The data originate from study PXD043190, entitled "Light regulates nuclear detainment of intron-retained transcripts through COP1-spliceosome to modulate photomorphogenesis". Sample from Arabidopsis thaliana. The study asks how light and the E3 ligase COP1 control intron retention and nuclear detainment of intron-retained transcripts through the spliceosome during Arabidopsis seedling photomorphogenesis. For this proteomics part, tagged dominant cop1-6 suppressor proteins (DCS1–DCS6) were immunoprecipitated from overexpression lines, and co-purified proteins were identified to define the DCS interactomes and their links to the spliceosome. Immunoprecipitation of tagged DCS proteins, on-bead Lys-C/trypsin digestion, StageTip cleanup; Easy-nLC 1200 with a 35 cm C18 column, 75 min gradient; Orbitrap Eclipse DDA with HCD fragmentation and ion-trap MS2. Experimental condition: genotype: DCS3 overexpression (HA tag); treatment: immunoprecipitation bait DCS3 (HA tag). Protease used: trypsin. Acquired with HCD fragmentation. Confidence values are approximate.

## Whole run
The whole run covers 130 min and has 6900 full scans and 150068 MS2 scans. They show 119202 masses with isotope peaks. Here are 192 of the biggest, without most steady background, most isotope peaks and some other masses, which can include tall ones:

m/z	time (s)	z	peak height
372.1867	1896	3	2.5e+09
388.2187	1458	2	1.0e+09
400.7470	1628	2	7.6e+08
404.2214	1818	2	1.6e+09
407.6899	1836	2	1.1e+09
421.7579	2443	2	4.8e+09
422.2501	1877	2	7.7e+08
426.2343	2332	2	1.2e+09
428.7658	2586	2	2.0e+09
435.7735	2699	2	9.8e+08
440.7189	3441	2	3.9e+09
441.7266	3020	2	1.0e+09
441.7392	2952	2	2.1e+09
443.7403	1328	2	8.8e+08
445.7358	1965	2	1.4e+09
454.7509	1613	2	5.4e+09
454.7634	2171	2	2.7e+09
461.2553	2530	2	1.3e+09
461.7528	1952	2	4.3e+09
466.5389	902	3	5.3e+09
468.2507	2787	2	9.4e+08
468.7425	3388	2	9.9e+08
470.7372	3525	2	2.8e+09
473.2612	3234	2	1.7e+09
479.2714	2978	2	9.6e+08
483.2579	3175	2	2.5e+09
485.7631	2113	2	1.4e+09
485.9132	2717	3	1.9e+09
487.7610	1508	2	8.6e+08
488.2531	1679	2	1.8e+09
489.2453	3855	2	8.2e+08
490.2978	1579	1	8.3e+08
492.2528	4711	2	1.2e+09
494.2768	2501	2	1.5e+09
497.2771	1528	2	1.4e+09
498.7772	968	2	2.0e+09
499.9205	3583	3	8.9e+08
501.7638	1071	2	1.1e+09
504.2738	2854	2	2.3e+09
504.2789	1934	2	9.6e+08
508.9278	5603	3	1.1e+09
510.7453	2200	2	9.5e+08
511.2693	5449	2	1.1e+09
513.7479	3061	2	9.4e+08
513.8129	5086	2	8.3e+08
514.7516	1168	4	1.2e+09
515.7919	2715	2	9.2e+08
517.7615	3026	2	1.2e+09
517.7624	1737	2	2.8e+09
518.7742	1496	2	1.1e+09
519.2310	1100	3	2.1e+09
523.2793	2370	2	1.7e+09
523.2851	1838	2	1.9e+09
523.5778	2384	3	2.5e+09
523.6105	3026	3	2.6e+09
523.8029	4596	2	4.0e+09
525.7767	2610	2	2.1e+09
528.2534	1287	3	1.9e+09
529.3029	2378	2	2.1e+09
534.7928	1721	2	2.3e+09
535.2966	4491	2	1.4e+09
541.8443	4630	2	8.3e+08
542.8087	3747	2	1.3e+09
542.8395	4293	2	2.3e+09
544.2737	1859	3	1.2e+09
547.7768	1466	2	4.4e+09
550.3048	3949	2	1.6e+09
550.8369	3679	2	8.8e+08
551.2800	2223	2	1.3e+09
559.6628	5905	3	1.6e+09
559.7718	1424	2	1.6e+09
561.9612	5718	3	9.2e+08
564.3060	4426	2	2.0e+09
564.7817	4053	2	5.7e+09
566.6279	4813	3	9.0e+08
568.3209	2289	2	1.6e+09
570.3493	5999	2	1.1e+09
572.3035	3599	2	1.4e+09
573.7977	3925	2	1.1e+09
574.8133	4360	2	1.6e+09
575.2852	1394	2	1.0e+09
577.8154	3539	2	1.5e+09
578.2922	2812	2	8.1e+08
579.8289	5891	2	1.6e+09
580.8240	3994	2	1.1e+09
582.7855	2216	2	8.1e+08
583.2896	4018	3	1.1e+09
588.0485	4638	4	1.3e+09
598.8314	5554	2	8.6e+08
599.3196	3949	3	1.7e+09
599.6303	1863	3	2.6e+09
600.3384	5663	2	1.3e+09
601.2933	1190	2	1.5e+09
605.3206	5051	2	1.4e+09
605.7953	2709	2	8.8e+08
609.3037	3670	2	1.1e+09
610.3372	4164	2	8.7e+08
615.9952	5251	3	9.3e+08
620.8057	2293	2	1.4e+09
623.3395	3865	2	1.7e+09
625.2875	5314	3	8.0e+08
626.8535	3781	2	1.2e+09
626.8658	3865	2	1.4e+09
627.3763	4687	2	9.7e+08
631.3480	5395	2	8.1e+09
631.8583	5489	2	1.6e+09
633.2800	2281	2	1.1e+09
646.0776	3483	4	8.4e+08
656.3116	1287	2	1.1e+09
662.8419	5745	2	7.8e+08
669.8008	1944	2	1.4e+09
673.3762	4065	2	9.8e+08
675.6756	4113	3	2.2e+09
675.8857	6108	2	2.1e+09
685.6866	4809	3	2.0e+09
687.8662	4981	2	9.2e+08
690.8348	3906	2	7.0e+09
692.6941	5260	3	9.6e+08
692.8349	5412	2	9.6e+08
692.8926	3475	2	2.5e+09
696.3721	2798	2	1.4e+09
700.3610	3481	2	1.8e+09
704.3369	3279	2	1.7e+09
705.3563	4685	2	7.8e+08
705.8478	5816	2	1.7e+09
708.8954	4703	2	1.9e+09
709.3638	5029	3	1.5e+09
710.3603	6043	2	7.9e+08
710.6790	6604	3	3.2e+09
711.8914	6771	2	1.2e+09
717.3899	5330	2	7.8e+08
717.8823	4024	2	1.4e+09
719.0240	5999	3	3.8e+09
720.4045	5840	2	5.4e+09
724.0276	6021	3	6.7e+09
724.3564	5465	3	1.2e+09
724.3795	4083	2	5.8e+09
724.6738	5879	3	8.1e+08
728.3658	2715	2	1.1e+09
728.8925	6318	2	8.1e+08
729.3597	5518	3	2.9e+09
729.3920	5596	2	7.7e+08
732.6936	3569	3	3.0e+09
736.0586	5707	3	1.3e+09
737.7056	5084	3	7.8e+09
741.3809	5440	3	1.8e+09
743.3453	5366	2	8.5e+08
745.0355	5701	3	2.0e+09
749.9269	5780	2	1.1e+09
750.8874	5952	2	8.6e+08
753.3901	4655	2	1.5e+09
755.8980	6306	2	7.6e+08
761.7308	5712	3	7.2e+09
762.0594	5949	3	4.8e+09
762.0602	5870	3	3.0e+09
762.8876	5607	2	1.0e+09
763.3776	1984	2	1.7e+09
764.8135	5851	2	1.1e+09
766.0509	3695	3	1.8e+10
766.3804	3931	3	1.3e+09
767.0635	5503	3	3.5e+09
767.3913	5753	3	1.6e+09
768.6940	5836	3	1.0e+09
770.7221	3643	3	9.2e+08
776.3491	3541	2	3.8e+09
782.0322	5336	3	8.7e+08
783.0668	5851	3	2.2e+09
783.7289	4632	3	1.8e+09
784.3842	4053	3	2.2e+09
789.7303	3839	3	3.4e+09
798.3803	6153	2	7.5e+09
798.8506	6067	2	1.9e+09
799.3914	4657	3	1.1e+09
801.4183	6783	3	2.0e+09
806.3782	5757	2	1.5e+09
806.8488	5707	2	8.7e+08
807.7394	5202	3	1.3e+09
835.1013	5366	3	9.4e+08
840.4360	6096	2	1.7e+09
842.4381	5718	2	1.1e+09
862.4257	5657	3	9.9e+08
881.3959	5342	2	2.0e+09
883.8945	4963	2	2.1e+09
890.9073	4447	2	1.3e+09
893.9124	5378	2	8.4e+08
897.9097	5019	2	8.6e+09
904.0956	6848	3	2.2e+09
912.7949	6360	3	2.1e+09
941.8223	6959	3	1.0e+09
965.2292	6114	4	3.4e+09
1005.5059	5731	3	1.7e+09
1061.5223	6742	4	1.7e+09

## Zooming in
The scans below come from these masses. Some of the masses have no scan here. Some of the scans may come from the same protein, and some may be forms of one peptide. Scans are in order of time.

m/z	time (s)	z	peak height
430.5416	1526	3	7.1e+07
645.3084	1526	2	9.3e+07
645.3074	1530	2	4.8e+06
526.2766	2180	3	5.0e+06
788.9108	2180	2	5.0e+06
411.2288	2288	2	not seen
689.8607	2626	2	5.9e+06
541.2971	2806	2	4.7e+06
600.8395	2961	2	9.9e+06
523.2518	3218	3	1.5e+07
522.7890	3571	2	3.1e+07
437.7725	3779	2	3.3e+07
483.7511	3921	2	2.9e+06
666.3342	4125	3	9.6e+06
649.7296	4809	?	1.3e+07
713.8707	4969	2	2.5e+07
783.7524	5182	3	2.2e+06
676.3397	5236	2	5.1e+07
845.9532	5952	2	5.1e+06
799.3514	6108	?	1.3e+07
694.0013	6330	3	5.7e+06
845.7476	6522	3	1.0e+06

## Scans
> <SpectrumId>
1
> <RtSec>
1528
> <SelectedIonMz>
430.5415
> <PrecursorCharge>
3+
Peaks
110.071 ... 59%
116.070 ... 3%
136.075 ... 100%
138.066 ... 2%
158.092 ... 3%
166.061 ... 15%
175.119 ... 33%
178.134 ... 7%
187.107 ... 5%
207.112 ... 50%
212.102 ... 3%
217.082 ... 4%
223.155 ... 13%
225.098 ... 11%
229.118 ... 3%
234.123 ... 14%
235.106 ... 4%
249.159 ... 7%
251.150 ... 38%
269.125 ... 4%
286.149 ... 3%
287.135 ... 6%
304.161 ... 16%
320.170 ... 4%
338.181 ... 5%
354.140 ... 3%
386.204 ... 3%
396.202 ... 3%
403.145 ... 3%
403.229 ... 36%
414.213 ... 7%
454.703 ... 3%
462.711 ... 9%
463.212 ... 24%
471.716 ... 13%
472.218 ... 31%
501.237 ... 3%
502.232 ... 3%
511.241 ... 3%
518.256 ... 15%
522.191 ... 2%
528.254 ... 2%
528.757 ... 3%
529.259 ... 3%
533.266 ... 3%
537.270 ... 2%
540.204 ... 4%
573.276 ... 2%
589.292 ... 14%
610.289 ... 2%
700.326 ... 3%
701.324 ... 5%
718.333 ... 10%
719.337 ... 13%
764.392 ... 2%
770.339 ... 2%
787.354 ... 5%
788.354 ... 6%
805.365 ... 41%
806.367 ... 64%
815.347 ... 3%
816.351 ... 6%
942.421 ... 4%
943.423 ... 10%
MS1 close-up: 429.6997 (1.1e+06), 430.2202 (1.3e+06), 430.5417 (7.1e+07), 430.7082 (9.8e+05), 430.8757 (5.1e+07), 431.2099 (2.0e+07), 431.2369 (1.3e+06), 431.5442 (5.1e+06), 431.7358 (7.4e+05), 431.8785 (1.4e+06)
Peaks accounted for:
175.119  y1+
304.161  y2+
403.229  y3+
518.256  y4+
589.292  y5+
718.333  y6+
805.365  y7+
942.421  y8+
471.716  y8++
528.254  y9++
235.106  b2+
701.324  b6+
158.092  y1-NH3+
286.149  y2-H2O+
287.135  y2-NH3+
386.204  y3-NH3+
700.326  y6-H2O+
787.354  y7-H2O+
462.711  y8-H2O++
234.123  b4-H2O++
207.112  a2+
217.082  int(SE)
223.155  int(LH-CO)
225.098  int(HS)
229.118  int(VE)
251.150  int(LH)
320.170  int(LHS-H2O)
338.181  int(LHS)
354.140  int(HSE)
403.145  int(SEAD)
414.213  int(YLH)
110.071  Imm-H
136.075  Imm-Y
528.757  y9++ iso1
529.259  y9++ iso2
Top candidate: AYLHSEADVER
Estimated confidence: 0.99
Source protein: Magnesium protoporphyrin IX methyltransferase, chloroplastic (CHLM, Q9SW18)

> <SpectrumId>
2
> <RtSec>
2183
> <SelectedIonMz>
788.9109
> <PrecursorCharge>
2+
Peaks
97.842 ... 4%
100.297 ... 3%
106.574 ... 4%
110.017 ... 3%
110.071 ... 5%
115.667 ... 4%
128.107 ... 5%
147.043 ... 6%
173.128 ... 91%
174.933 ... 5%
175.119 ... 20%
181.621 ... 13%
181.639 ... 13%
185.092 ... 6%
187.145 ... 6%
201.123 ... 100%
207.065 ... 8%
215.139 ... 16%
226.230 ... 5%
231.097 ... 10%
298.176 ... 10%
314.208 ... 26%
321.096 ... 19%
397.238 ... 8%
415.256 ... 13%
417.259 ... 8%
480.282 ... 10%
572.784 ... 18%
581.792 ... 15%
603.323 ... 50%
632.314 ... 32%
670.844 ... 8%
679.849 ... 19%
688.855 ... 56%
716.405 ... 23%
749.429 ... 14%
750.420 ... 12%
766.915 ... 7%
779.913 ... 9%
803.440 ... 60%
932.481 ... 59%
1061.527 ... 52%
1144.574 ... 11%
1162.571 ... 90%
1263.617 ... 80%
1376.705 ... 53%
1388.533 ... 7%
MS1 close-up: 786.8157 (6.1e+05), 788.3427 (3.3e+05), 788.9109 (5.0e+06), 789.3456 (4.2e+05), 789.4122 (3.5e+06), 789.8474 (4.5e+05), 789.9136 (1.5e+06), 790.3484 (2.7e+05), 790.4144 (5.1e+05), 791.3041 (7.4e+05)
Peaks accounted for:
175.119  y1+
417.259  y3+
603.323  y5+
716.405  y6+
803.440  y7+
932.481  y8+
1061.527  y9+
1162.571  y10+
581.792  y10++
1263.617  y11+
632.314  y11++
1376.705  y12+
688.855  y12++
201.123  b2+
314.208  b3+
415.256  b4+
572.784  y10-H2O++
679.849  y12-H2O++
173.128  a2+
779.913  precursor-H2O++
187.145  int(LT-CO)
215.139  int(LT)
231.097  int(TE)
Top candidate: TVLTTEESIGENKR
Estimated confidence: 0.99
Source protein: Uncharacterized protein (At5g62140, A0A654GDA3)

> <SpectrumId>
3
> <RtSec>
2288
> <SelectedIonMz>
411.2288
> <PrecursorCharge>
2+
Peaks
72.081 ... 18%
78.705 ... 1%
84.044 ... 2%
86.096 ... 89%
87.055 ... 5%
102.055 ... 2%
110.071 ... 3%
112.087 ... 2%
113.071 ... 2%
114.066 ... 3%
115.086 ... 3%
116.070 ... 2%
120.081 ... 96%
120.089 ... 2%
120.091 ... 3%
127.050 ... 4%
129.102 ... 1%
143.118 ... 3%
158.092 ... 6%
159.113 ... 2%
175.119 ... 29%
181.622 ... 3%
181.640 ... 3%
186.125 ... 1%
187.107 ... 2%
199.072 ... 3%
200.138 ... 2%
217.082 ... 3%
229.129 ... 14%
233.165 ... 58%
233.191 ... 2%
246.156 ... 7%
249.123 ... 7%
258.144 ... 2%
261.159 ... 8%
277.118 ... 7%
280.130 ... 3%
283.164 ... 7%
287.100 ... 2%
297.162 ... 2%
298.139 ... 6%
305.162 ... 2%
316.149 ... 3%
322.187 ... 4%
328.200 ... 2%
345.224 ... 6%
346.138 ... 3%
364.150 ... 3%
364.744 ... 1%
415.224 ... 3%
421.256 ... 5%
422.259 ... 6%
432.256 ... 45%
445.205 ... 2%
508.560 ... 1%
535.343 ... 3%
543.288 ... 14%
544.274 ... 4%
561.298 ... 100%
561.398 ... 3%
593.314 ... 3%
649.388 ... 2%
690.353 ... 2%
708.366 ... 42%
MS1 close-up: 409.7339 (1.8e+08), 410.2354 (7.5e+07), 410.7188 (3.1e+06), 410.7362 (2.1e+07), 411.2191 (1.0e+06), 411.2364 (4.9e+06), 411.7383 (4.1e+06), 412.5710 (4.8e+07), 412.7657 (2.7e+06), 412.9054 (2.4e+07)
Peaks accounted for:
175.119  y1+
246.156  y2+
345.224  y3+
432.256  y4+
561.298  y5+
708.366  y6+
261.159  b2+
158.092  y1-NH3+
229.129  y2-NH3+
328.200  y3-NH3+
543.288  y5-H2O+
544.274  y5-NH3+
690.353  y6-H2O+
233.165  a2+
159.113  int(SV-CO)
187.107  int(SV)
199.072  int(ES-H2O)
217.082  int(ES)
249.123  int(FE-CO)
258.144  int(SVA)
277.118  int(FE)
298.139  int(ESV-H2O)
316.149  int(ESV)
346.138  int(FES-H2O)
364.150  int(FES)
72.081  Imm-V
84.044  Imm-E-H2O
86.096  Imm-L/I
102.055  Imm-E
112.087  Imm-R-NH3
120.081  Imm-F
Top candidate: LFESVAR
Estimated confidence: 0.99
Source protein: Transcription regulator (AXX17_At1g01200, A0A178WMX0)

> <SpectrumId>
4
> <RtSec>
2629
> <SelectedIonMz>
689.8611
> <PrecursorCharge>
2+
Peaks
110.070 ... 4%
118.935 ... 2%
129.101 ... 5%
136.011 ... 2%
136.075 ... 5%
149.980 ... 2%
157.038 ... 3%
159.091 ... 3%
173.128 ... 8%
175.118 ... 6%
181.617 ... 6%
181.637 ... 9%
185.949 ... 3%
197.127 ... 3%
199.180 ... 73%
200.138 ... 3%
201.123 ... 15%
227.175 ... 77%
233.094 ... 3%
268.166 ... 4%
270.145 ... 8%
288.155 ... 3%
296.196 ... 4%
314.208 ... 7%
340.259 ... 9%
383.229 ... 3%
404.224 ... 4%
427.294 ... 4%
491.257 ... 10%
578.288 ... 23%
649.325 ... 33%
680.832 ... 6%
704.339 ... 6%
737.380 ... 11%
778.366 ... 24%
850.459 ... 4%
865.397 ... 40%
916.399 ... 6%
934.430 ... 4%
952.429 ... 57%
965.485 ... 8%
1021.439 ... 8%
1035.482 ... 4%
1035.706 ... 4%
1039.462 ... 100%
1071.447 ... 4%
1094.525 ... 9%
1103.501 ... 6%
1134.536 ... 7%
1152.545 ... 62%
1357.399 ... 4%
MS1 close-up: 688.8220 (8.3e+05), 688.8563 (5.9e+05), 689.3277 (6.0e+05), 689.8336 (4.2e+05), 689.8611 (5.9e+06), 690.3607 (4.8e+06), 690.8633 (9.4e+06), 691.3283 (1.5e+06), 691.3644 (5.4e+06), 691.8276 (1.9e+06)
Peaks accounted for:
175.118  y1+
404.224  y4+
491.257  y5+
578.288  y6+
649.325  y7+
778.366  y8+
865.397  y9+
952.429  y10+
1039.462  y11+
1152.545  y12+
227.175  b2+
340.259  b3+
427.294  b4+
1134.536  y12-H2O+
199.180  a2+
173.128  int(LS-CO)
201.123  int(LS)
270.145  int(LSS-H2O)
288.155  int(LSS)
296.196  int(LLS-H2O)
314.208  int(LLS)
Top candidate: LLLSSSEASSAGTR
Estimated confidence: 0.99
Source protein: Transcription regulator (AXX17_At1g01200, A0A178WMX0)

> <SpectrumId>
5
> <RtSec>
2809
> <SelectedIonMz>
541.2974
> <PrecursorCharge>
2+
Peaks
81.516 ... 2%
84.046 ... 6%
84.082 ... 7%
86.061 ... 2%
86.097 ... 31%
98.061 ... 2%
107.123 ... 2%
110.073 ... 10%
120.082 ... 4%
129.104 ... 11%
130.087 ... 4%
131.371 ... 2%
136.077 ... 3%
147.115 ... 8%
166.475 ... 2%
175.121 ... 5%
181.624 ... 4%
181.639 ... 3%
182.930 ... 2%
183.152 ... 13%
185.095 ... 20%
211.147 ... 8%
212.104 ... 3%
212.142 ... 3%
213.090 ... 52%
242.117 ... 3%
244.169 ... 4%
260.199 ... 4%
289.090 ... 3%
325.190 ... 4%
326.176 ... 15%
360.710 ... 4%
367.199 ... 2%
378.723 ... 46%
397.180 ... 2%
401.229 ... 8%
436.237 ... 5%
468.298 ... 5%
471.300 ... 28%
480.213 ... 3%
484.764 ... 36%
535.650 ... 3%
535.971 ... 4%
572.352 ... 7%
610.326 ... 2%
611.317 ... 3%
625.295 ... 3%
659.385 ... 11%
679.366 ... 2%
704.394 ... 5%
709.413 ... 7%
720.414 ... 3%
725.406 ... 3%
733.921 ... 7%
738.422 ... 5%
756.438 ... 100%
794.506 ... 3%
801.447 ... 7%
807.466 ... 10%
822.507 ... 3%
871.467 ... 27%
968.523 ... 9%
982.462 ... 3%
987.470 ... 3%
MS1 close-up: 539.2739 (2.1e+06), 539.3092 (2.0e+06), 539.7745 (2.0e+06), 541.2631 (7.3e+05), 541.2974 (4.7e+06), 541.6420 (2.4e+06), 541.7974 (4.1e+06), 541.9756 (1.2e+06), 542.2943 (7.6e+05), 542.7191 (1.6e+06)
Peaks accounted for:
147.115  y1+
260.199  y2+
471.300  y4+
572.352  y5+
659.385  y6+
756.438  y7+
378.723  y7++
871.467  y8+
436.237  y8++
968.523  y9+
484.764  y9++
211.147  b2+
326.176  b3+
611.317  b6+
129.104  y1-H2O+
130.087  y1-NH3+
738.422  y7-H2O+
183.152  a2+
185.095  int(PS)
212.104  int(PN)
213.090  int(PD)
325.190  int(PNL)
397.180  int(PDPS)
610.326  int(PSTPNL)
84.082  Imm-K-NH3
86.097  Imm-L/I
Top candidate: LPDPSTPNLK
Estimated confidence: 0.99
Source protein: Transcription regulator (AXX17_At1g01200, A0A178WMX0)

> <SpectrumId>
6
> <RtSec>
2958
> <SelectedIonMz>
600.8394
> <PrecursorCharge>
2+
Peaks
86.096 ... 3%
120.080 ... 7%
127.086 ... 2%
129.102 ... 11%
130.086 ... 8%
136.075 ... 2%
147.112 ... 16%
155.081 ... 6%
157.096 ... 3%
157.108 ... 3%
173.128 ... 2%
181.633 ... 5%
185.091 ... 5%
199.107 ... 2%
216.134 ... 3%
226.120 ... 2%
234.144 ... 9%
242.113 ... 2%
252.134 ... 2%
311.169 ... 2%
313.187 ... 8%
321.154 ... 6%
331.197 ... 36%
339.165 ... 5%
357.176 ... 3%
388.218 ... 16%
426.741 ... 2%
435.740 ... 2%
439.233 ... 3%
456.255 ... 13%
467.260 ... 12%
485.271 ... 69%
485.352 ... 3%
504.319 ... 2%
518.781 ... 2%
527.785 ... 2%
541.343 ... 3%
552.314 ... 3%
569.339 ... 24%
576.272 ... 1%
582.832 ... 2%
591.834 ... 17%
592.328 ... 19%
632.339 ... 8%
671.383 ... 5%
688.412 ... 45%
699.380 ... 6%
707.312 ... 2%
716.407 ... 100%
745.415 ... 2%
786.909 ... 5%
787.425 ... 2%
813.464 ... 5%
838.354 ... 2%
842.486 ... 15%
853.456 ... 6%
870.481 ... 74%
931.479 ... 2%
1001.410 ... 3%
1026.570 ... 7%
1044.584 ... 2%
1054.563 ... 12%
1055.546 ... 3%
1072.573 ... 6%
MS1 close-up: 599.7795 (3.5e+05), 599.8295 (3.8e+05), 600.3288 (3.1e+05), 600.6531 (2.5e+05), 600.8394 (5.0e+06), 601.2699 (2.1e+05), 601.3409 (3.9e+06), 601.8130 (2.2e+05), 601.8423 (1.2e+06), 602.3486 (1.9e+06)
Peaks accounted for:
147.112  y1+
234.144  y2+
331.197  y3+
388.218  y4+
485.271  y5+
632.339  y6+
745.415  y7+
931.479  y9+
456.255  b4+
569.339  b5+
716.407  b6+
813.464  b7+
870.481  b8+
435.740  b8++
1054.563  b10+
527.785  b10++
129.102  y1-H2O+
130.086  y1-NH3+
216.134  y2-H2O+
313.187  y3-H2O+
467.260  y5-H2O+
439.233  b4-NH3+
552.314  b5-NH3+
699.380  b6-NH3+
853.456  b8-NH3+
426.741  b8-H2O++
518.781  b10-H2O++
541.343  a5+
688.412  a6+
842.486  a8+
1026.570  a10+
591.834  precursor-H2O++
592.328  precursor-NH3++
127.086  int(PG-CO)
155.081  int(PG)
157.096  int(PS-CO)
185.091  int(PS)
242.113  int(GPS)
252.134  int(PGP)
339.165  int(PGPS)
86.096  Imm-L/I
120.080  Imm-F
Top candidate: RIGELFPGPSK
Estimated confidence: 0.99
Source protein: Magnesium protoporphyrin IX methyltransferase, chloroplastic (CHLM, Q9SW18)

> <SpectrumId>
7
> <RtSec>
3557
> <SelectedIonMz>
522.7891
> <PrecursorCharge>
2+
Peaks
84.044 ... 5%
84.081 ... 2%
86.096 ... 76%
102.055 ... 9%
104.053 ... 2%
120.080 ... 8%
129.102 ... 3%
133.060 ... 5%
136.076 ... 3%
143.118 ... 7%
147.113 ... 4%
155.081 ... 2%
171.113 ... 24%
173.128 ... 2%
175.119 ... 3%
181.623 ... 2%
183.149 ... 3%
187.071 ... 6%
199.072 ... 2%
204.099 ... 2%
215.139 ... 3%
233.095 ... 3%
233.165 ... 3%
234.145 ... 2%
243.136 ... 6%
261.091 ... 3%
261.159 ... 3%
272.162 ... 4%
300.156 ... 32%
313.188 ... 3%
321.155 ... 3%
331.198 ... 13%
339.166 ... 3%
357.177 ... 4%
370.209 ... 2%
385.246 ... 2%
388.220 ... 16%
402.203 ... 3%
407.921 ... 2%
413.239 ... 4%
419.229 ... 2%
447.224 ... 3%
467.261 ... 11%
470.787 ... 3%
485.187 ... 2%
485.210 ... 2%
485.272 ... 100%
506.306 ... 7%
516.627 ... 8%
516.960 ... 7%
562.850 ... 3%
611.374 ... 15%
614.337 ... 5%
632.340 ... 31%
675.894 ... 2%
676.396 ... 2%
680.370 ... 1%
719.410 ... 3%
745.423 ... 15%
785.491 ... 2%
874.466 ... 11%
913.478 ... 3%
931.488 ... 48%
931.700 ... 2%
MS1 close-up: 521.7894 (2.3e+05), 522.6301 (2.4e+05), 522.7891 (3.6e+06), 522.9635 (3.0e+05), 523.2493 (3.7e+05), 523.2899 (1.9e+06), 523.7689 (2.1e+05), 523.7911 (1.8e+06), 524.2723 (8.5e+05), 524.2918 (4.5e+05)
Relative to scan 6, the neutral mass is about 156.10 Da lighter. The peaks in common include that scan's y1+, y2+, y3+, y4+, y5+, y6+, y7+ and y9+. Moved by the same mass: scan 6's b4+ to 300.156 (b3+ here), b5+ to 413.239 (b4+ here).
Peaks accounted for:
147.113  y1+
234.145  y2+
331.198  y3+
388.220  y4+
485.272  y5+
243.136  y5++
632.340  y6+
745.423  y7+
874.466  y8+
931.488  y9+
171.113  b2+
300.156  b3+
413.239  b4+
129.102  y1-H2O+
313.188  y3-H2O+
370.209  y4-H2O+
467.261  y5-H2O+
913.478  y9-H2O+
143.118  a2+
272.162  a3+
385.246  a4+
155.081  int(PG)
187.071  int(GE)
233.165  int(LF-CO)
261.159  int(LF)
339.166  int(PGPS)
447.224  int(GELF)
84.044  Imm-E-H2O
84.081  Imm-K-NH3
86.096  Imm-L/I
102.055  Imm-E
120.080  Imm-F
Top candidate: IGELFPGPSK
Estimated confidence: 0.99
Source protein: Magnesium protoporphyrin IX methyltransferase, chloroplastic (CHLM, Q9SW18)

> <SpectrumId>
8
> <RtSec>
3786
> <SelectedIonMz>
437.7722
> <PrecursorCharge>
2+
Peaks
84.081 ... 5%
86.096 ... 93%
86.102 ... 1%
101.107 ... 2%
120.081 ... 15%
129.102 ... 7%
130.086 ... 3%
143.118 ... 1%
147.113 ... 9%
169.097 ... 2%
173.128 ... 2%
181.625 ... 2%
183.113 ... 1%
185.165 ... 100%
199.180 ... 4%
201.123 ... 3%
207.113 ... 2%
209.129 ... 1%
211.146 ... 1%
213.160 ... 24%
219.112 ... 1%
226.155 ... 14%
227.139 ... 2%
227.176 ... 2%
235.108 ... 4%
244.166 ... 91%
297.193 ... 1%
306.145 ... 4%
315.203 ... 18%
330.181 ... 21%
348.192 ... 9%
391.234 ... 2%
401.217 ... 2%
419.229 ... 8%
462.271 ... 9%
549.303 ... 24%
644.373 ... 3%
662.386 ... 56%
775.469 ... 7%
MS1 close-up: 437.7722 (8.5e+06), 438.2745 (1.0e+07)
Peaks accounted for:
147.113  y1+
244.166  y2+
315.203  y3+
462.271  y4+
549.303  y5+
662.386  y6+
775.469  y7+
213.160  b2+
129.102  y1-H2O+
130.086  y1-NH3+
226.155  y2-H2O+
227.139  y2-NH3+
297.193  y3-H2O+
644.373  y6-H2O+
185.165  a2+
169.097  int(AP)
173.128  int(LS-CO)
183.113  int(LS-H2O)
199.180  int(IL-CO)
201.123  int(LS)
207.113  int(SF-CO)
219.112  int(FA)
227.176  int(IL)
235.108  int(SF)
306.145  int(SFA)
330.181  int(LSF-H2O)
348.192  int(LSF)
419.229  int(LSFA)
84.081  Imm-K-NH3
86.096  Imm-L/I
101.107  Imm-K
120.081  Imm-F
Top candidate: VILSFAPK
Estimated confidence: 0.99
Source protein: Magnesium protoporphyrin IX methyltransferase, chloroplastic (CHLM, Q9SW18)

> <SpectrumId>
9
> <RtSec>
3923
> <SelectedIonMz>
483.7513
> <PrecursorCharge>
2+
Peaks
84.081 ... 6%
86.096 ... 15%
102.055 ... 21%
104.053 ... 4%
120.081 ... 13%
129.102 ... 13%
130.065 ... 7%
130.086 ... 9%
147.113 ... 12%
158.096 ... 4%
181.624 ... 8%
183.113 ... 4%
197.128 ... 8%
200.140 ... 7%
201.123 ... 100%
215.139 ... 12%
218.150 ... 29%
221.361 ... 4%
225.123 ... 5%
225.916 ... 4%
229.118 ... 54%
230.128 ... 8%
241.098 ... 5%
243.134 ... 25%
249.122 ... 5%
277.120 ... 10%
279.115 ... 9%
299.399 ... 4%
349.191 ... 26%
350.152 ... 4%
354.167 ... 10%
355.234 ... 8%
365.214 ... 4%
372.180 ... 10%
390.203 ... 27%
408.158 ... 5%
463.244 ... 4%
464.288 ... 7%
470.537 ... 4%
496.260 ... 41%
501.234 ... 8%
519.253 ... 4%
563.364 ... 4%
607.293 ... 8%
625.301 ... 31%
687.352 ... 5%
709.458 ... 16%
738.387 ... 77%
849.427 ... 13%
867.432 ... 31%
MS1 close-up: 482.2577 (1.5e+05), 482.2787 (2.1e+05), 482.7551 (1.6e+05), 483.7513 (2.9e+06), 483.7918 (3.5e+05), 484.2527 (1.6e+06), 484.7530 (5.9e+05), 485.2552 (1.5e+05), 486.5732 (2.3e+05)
Peaks accounted for:
147.113  y1+
218.150  y2+
349.191  y3+
496.260  y4+
625.301  y5+
738.387  y6+
867.432  y7+
229.118  b2+
129.102  y1-H2O+
130.086  y1-NH3+
200.140  y2-H2O+
607.293  y5-H2O+
201.123  a2+
215.139  int(EL-CO)
225.123  int(EL-H2O)
243.134  int(EL)
249.122  int(EF-CO)
277.120  int(EF)
279.115  int(FM)
350.152  int(FMA)
354.167  int(ELE-H2O)
372.180  int(ELE)
390.203  int(LEF)
408.158  int(EFM)
84.081  Imm-K-NH3
86.096  Imm-L/I
102.055  Imm-E
104.053  Imm-M
120.081  Imm-F
Top candidate: VELEFMAK
Estimated confidence: 0.99
Source protein: Uncharacterized protein (At5g62140, A0A654GDA3)

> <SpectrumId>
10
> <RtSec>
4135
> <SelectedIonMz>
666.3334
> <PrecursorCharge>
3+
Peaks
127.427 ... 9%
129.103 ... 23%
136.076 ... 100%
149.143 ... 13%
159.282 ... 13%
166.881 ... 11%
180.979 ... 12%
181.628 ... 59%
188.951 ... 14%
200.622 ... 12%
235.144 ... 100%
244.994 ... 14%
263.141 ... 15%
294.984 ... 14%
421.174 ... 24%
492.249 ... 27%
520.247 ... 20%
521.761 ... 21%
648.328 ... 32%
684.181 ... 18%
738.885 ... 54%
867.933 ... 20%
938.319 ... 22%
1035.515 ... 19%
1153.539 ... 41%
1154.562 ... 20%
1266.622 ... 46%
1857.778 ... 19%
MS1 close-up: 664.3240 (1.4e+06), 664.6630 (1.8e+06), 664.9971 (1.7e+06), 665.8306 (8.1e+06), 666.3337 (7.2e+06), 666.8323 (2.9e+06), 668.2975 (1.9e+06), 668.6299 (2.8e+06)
Peaks accounted for: no assignments
Top candidate: unassigned

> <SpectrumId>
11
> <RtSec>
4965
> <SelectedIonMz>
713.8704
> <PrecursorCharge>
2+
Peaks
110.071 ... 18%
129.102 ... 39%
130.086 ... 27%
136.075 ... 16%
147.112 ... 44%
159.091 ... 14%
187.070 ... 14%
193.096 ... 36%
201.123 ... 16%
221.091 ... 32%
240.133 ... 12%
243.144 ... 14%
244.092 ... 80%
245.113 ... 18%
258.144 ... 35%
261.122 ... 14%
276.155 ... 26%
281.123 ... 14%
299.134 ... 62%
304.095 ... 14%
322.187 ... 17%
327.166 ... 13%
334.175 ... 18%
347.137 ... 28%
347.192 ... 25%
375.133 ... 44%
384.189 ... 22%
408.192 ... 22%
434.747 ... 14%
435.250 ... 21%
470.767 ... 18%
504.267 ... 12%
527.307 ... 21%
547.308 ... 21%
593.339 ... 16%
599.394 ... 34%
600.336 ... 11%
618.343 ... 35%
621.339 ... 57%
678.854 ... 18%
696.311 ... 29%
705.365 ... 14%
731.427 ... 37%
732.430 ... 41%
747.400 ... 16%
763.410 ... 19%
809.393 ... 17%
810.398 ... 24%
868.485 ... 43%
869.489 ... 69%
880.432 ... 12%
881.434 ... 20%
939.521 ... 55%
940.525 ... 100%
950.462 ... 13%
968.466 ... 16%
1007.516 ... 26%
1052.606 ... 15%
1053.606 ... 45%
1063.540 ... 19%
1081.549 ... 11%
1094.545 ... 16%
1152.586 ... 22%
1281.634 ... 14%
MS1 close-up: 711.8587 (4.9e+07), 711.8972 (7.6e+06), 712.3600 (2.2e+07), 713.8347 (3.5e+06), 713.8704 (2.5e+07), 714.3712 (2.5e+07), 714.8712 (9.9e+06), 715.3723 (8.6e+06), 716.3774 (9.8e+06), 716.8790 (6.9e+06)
Peaks accounted for:
147.112  y1+
276.155  y2+
347.192  y3+
547.308  y5+
618.343  y6+
731.427  y7+
868.485  y8+
434.747  y8++
939.521  y9+
1052.606  y10+
187.070  b2+
244.092  b3+
375.133  b4+
696.311  b7+
809.393  b8+
880.432  b9+
129.102  y1-H2O+
130.086  y1-NH3+
258.144  y2-H2O+
600.336  y6-H2O+
347.137  a4+
304.095  int(DGM)
322.187  int(IAH)
110.071  Imm-H
Top candidate: ADGMIAHLASLAEK
Estimated confidence: 0.99
Source protein: Magnesium protoporphyrin IX methyltransferase, chloroplastic (CHLM, Q9SW18)

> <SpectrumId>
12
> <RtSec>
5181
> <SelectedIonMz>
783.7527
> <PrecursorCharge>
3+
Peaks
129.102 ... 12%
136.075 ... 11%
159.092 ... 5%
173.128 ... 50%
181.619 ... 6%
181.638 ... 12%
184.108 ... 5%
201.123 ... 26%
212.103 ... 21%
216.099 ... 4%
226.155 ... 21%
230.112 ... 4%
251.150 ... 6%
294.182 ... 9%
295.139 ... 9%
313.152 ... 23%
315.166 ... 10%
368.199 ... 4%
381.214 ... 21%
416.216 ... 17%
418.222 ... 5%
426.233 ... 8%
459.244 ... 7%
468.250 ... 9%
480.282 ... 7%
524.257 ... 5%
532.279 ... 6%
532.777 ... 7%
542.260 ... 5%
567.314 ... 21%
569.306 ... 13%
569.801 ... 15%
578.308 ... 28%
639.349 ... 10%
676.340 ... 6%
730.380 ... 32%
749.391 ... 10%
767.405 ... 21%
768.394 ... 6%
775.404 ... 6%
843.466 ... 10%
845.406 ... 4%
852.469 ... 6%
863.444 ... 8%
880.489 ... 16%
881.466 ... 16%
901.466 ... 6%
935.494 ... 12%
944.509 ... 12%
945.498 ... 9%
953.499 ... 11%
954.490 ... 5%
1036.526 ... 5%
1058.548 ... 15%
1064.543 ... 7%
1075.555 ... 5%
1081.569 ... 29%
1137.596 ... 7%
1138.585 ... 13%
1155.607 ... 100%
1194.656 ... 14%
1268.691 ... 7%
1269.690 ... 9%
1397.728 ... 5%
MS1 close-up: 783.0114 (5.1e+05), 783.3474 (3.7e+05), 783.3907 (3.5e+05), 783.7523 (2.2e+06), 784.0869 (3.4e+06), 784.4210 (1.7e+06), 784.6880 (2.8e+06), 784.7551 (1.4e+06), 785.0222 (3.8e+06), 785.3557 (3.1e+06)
Peaks accounted for:
294.182  y2+
381.214  y3+
480.282  y4+
567.314  y5+
730.380  y6+
843.466  y7+
944.509  y8+
1058.548  y9+
1155.607  y10+
578.308  y10++
1268.691  y11+
749.391  y13++
201.123  b2+
315.166  b3+
852.469  b8+
953.499  b9+
1081.569  b10+
1194.656  b11+
935.494  b17++
129.102  y1-H2O+
1137.596  y10-H2O+
1138.585  y10-NH3+
569.306  y10-H2O++
569.801  y10-NH3++
418.222  b8-NH3++
468.250  b9-H2O++
1064.543  b10-NH3+
532.279  b10-H2O++
532.777  b10-NH3++
173.128  a2+
184.108  int(NP-CO)
212.103  int(NP)
216.099  int(NT)
226.155  int(PK)
230.112  int(TQ)
295.139  int(PNT-H2O)
313.152  int(PNT)
426.233  int(LPNT)
542.260  int(PNTTQ)
639.349  int(PKPNTT)
136.075  Imm-Y
1269.690  y11+ iso1
Top candidate: SLNPKPNTTQLPNTLYSVSFK
Estimated confidence: 0.99
Source protein: Uncharacterized protein (At5g62140, A0A654GDA3)

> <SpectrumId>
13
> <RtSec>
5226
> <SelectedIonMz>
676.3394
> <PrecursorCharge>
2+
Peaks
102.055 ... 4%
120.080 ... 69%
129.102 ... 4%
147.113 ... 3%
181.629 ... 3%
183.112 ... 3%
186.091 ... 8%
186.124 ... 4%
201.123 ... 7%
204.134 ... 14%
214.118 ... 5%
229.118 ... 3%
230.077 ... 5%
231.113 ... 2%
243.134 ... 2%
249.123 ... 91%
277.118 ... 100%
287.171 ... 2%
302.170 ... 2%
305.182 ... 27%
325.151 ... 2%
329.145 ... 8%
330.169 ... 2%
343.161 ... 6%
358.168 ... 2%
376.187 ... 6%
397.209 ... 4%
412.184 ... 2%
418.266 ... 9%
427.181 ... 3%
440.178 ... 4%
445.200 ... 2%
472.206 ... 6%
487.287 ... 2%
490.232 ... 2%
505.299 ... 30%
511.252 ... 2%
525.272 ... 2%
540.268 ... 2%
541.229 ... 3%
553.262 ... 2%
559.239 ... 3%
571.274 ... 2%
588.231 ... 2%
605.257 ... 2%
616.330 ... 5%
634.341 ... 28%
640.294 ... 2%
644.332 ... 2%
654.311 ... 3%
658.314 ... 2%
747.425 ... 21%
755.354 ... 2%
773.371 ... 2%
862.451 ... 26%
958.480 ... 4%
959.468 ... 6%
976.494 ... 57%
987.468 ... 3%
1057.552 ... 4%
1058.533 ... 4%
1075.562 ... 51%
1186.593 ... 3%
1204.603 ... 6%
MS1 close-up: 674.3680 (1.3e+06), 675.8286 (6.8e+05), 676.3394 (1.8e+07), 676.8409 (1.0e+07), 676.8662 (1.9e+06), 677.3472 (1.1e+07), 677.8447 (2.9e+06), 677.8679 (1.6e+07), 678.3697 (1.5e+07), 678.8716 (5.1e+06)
Peaks accounted for:
147.113  y1+
204.134  y2+
305.182  y3+
418.266  y4+
505.299  y5+
634.341  y6+
747.425  y7+
862.451  y8+
976.494  y9+
1075.562  y10+
1204.603  y11+
277.118  b2+
376.187  b3+
490.232  b4+
605.257  b5+
129.102  y1-H2O+
186.124  y2-H2O+
287.171  y3-H2O+
487.287  y5-H2O+
616.330  y6-H2O+
958.480  y9-H2O+
959.468  y9-NH3+
1057.552  y10-H2O+
1058.533  y10-NH3+
1186.593  y11-H2O+
588.231  b5-NH3+
249.123  a2+
183.112  int(SL-H2O)
201.123  int(SL)
214.118  int(VN)
229.118  int(EV)
230.077  int(ND)
243.134  int(LE)
302.170  int(SLT)
325.151  int(EVN-H2O)
329.145  int(VND)
330.169  int(LES)
343.161  int(EVN)
472.206  int(NDLE)
102.055  Imm-E
120.080  Imm-F
Top candidate: FEVNDLESLTGK
Estimated confidence: 0.99
Source protein: Magnesium protoporphyrin IX methyltransferase, chloroplastic (CHLM, Q9SW18)

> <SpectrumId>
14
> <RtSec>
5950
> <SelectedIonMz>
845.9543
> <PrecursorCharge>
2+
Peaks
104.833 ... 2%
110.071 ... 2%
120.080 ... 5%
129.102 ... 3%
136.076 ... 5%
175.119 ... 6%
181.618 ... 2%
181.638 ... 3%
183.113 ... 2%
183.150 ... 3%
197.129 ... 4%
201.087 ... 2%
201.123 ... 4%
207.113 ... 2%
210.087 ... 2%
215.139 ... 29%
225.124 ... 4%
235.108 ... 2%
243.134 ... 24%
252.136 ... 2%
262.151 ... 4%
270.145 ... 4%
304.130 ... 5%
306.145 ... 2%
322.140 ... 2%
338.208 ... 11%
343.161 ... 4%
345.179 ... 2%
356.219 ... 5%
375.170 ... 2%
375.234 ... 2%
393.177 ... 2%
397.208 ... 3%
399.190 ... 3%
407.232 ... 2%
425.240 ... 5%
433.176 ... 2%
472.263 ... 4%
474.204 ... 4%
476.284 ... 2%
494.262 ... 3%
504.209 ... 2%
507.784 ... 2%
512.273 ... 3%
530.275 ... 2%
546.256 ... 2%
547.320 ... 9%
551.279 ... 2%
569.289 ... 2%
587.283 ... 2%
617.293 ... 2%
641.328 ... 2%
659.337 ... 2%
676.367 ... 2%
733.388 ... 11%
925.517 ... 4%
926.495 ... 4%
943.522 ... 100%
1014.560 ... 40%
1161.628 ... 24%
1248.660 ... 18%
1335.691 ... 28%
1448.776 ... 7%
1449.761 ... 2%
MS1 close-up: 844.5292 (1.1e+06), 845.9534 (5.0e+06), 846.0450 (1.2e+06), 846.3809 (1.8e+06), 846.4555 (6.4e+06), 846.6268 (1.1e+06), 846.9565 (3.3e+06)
Peaks accounted for:
175.119  y1+
262.151  y2+
375.234  y3+
476.284  y4+
547.320  y5+
676.367  y6+
733.388  y7+
943.522  y9+
472.263  y9++
1014.560  y10+
507.784  y10++
1161.628  y11+
1248.660  y12+
1335.691  y13+
1448.776  y14+
243.134  b2+
356.219  b3+
925.517  y9-H2O+
926.495  y9-NH3+
225.124  b2-H2O+
338.208  b3-H2O+
425.240  b4-H2O+
512.273  b5-H2O+
659.337  b6-H2O+
215.139  a2+
183.113  int(LS-H2O)
201.087  int(EA)
201.123  int(LS)
207.113  int(SF-CO)
235.108  int(SF)
304.130  int(SSF-H2O)
306.145  int(SFA)
322.140  int(SSF)
393.177  int(SSFA)
397.208  int(PLGE)
120.080  Imm-F
Top candidate: EILSSFAPLGEATISR
Estimated confidence: 0.99
Source protein: Transcription regulator (AXX17_At1g01200, A0A178WMX0)

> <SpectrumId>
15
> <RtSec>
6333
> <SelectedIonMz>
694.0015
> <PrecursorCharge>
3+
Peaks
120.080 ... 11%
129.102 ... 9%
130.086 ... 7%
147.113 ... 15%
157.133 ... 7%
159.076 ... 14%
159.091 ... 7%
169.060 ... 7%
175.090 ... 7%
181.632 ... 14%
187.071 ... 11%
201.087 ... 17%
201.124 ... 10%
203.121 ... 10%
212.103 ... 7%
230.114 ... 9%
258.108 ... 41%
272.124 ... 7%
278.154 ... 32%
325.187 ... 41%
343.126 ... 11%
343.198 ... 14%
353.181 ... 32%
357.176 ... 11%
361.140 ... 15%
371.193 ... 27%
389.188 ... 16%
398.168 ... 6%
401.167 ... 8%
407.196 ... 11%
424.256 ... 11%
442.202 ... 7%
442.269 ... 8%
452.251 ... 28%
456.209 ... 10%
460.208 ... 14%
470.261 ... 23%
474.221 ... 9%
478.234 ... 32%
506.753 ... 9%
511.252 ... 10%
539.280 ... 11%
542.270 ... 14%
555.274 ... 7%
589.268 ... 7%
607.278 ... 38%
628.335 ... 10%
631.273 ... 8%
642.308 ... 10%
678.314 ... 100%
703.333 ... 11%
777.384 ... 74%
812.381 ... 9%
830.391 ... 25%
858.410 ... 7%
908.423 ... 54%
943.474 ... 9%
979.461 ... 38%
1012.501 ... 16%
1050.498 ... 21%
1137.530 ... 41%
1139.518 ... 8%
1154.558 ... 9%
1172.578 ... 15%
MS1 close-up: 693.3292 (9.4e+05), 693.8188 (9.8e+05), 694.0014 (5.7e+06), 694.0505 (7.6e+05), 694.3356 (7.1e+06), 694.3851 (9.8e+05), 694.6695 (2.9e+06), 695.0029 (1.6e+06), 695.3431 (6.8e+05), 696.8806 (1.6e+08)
Peaks accounted for:
147.113  y1+
278.154  y2+
407.196  y3+
478.234  y4+
607.278  y5+
678.314  y6+
777.384  y7+
908.423  y8+
979.461  y9+
1050.498  y10+
1137.530  y11+
187.071  b2+
258.108  b3+
371.193  b4+
470.261  b5+
628.335  b7+
830.391  b9+
943.474  b10+
1172.578  b13+
129.102  y1-H2O+
130.086  y1-NH3+
389.188  y3-H2O+
589.268  y5-H2O+
169.060  b2-H2O+
353.181  b4-H2O+
452.251  b5-H2O+
539.280  b6-H2O+
812.381  b9-H2O+
1012.501  b11-H2O+
159.076  a2+
230.114  a3+
343.198  a4+
442.269  a5+
201.087  int(AE)
201.124  int(IS)
272.124  int(AEA)
401.167  int(AEAE)
Top candidate: EGAIVSASDISAAMVAEAEMK
Estimated confidence: 0.99
Source protein: Magnesium protoporphyrin IX methyltransferase, chloroplastic (CHLM, Q9SW18)

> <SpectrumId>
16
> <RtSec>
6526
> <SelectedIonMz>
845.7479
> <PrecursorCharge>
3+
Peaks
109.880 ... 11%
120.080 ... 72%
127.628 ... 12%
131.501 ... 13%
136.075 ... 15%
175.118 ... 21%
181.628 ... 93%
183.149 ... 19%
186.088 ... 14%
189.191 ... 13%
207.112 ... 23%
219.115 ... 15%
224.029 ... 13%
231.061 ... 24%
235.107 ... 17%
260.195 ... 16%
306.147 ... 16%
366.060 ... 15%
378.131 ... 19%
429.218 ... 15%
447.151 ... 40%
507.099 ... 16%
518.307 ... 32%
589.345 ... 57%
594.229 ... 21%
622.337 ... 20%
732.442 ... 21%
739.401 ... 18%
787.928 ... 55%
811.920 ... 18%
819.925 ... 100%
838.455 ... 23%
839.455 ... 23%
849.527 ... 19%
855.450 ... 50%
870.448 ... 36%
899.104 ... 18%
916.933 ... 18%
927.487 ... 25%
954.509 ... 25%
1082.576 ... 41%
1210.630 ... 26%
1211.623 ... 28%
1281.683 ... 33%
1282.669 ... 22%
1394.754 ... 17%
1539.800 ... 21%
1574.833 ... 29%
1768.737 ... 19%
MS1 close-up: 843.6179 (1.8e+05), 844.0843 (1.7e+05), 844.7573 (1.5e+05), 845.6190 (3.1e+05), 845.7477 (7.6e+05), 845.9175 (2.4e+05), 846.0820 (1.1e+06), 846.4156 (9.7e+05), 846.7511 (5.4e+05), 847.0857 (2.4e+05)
Peaks accounted for:
175.118  y1+
518.307  y4+
589.345  y5+
855.450  y7+
954.509  y8+
1082.576  y9+
1210.630  y10+
1281.683  y11+
1394.754  y12+
819.925  y14++
870.448  y15++
231.061  b2+
378.131  b3+
1574.833  y14-CH4SO+
787.928  y14-CH4SO++
838.455  y15-CH4SO++
447.151  b4-H2O+
207.112  int(FS-CO)
219.115  int(FA)
235.107  int(FS)
306.147  int(SFA)
429.218  int(PM[+15.9949]LA)
120.080  Imm-F
1211.623  y10+ iso1
Top candidate: DDFSFALTPM[+15.9949]LAQQVHEAPVFR
Estimated confidence: 0.99
Source protein: Transcription regulator (AXX17_At1g01200, A0A178WMX0)

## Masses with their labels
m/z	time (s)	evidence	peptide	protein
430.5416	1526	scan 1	AYLHSEADVER	CHLM
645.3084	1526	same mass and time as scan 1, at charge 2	AYLHSEADVER	CHLM
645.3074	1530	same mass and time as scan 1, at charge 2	AYLHSEADVER	CHLM
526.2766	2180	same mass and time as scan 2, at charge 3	TVLTTEESIGENKR	Uncharacterized protein (A0A654GDA3)
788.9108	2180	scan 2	TVLTTEESIGENKR	Uncharacterized protein (A0A654GDA3)
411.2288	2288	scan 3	LFESVAR	Transcription regulator (A0A178WMX0)
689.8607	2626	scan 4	LLLSSSEASSAGTR	Transcription regulator (A0A178WMX0)
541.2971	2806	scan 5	LPDPSTPNLK	Transcription regulator (A0A178WMX0)
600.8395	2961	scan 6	RIGELFPGPSK	CHLM
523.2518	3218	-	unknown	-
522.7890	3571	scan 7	IGELFPGPSK	CHLM
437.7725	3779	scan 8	VILSFAPK	CHLM
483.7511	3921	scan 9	VELEFMAK	Uncharacterized protein (A0A654GDA3)
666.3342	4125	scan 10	unknown	-
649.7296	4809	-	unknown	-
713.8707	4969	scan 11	ADGMIAHLASLAEK	CHLM
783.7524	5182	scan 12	SLNPKPNTTQLPNTLYSVSFK	Uncharacterized protein (A0A654GDA3)
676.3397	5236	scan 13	FEVNDLESLTGK	CHLM
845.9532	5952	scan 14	EILSSFAPLGEATISR	Transcription regulator (A0A178WMX0)
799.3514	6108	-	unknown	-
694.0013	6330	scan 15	EGAIVSASDISAAMVAEAEMK	CHLM
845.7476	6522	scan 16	DDFSFALTPM[+15.9949]LAQQVHEAPVFR	Transcription regulator (A0A178WMX0)

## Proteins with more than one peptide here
- Scans 1, 6, 7, 8, 11, 13 and 15: 7 peptides of Magnesium protoporphyrin IX methyltransferase, chloroplastic (CHLM, Q9SW18). These scans cover residues 165-185, 198-209, 227-240, 242-249, 258-268 and 272-282 of its 312 residues.
- Scans 2, 9 and 12: 3 peptides of Uncharacterized protein (At5g62140, A0A654GDA3). These scans cover residues 37-57, 149-156 and 175-188 of its 241 residues.
- Scans 3, 4, 5, 14 and 16: 5 peptides of Transcription regulator (AXX17_At1g01200, A0A178WMX0). These scans cover residues 186-207, 253-268, 2138-2147, 2198-2211 and 2349-2355 of its 2378 residues.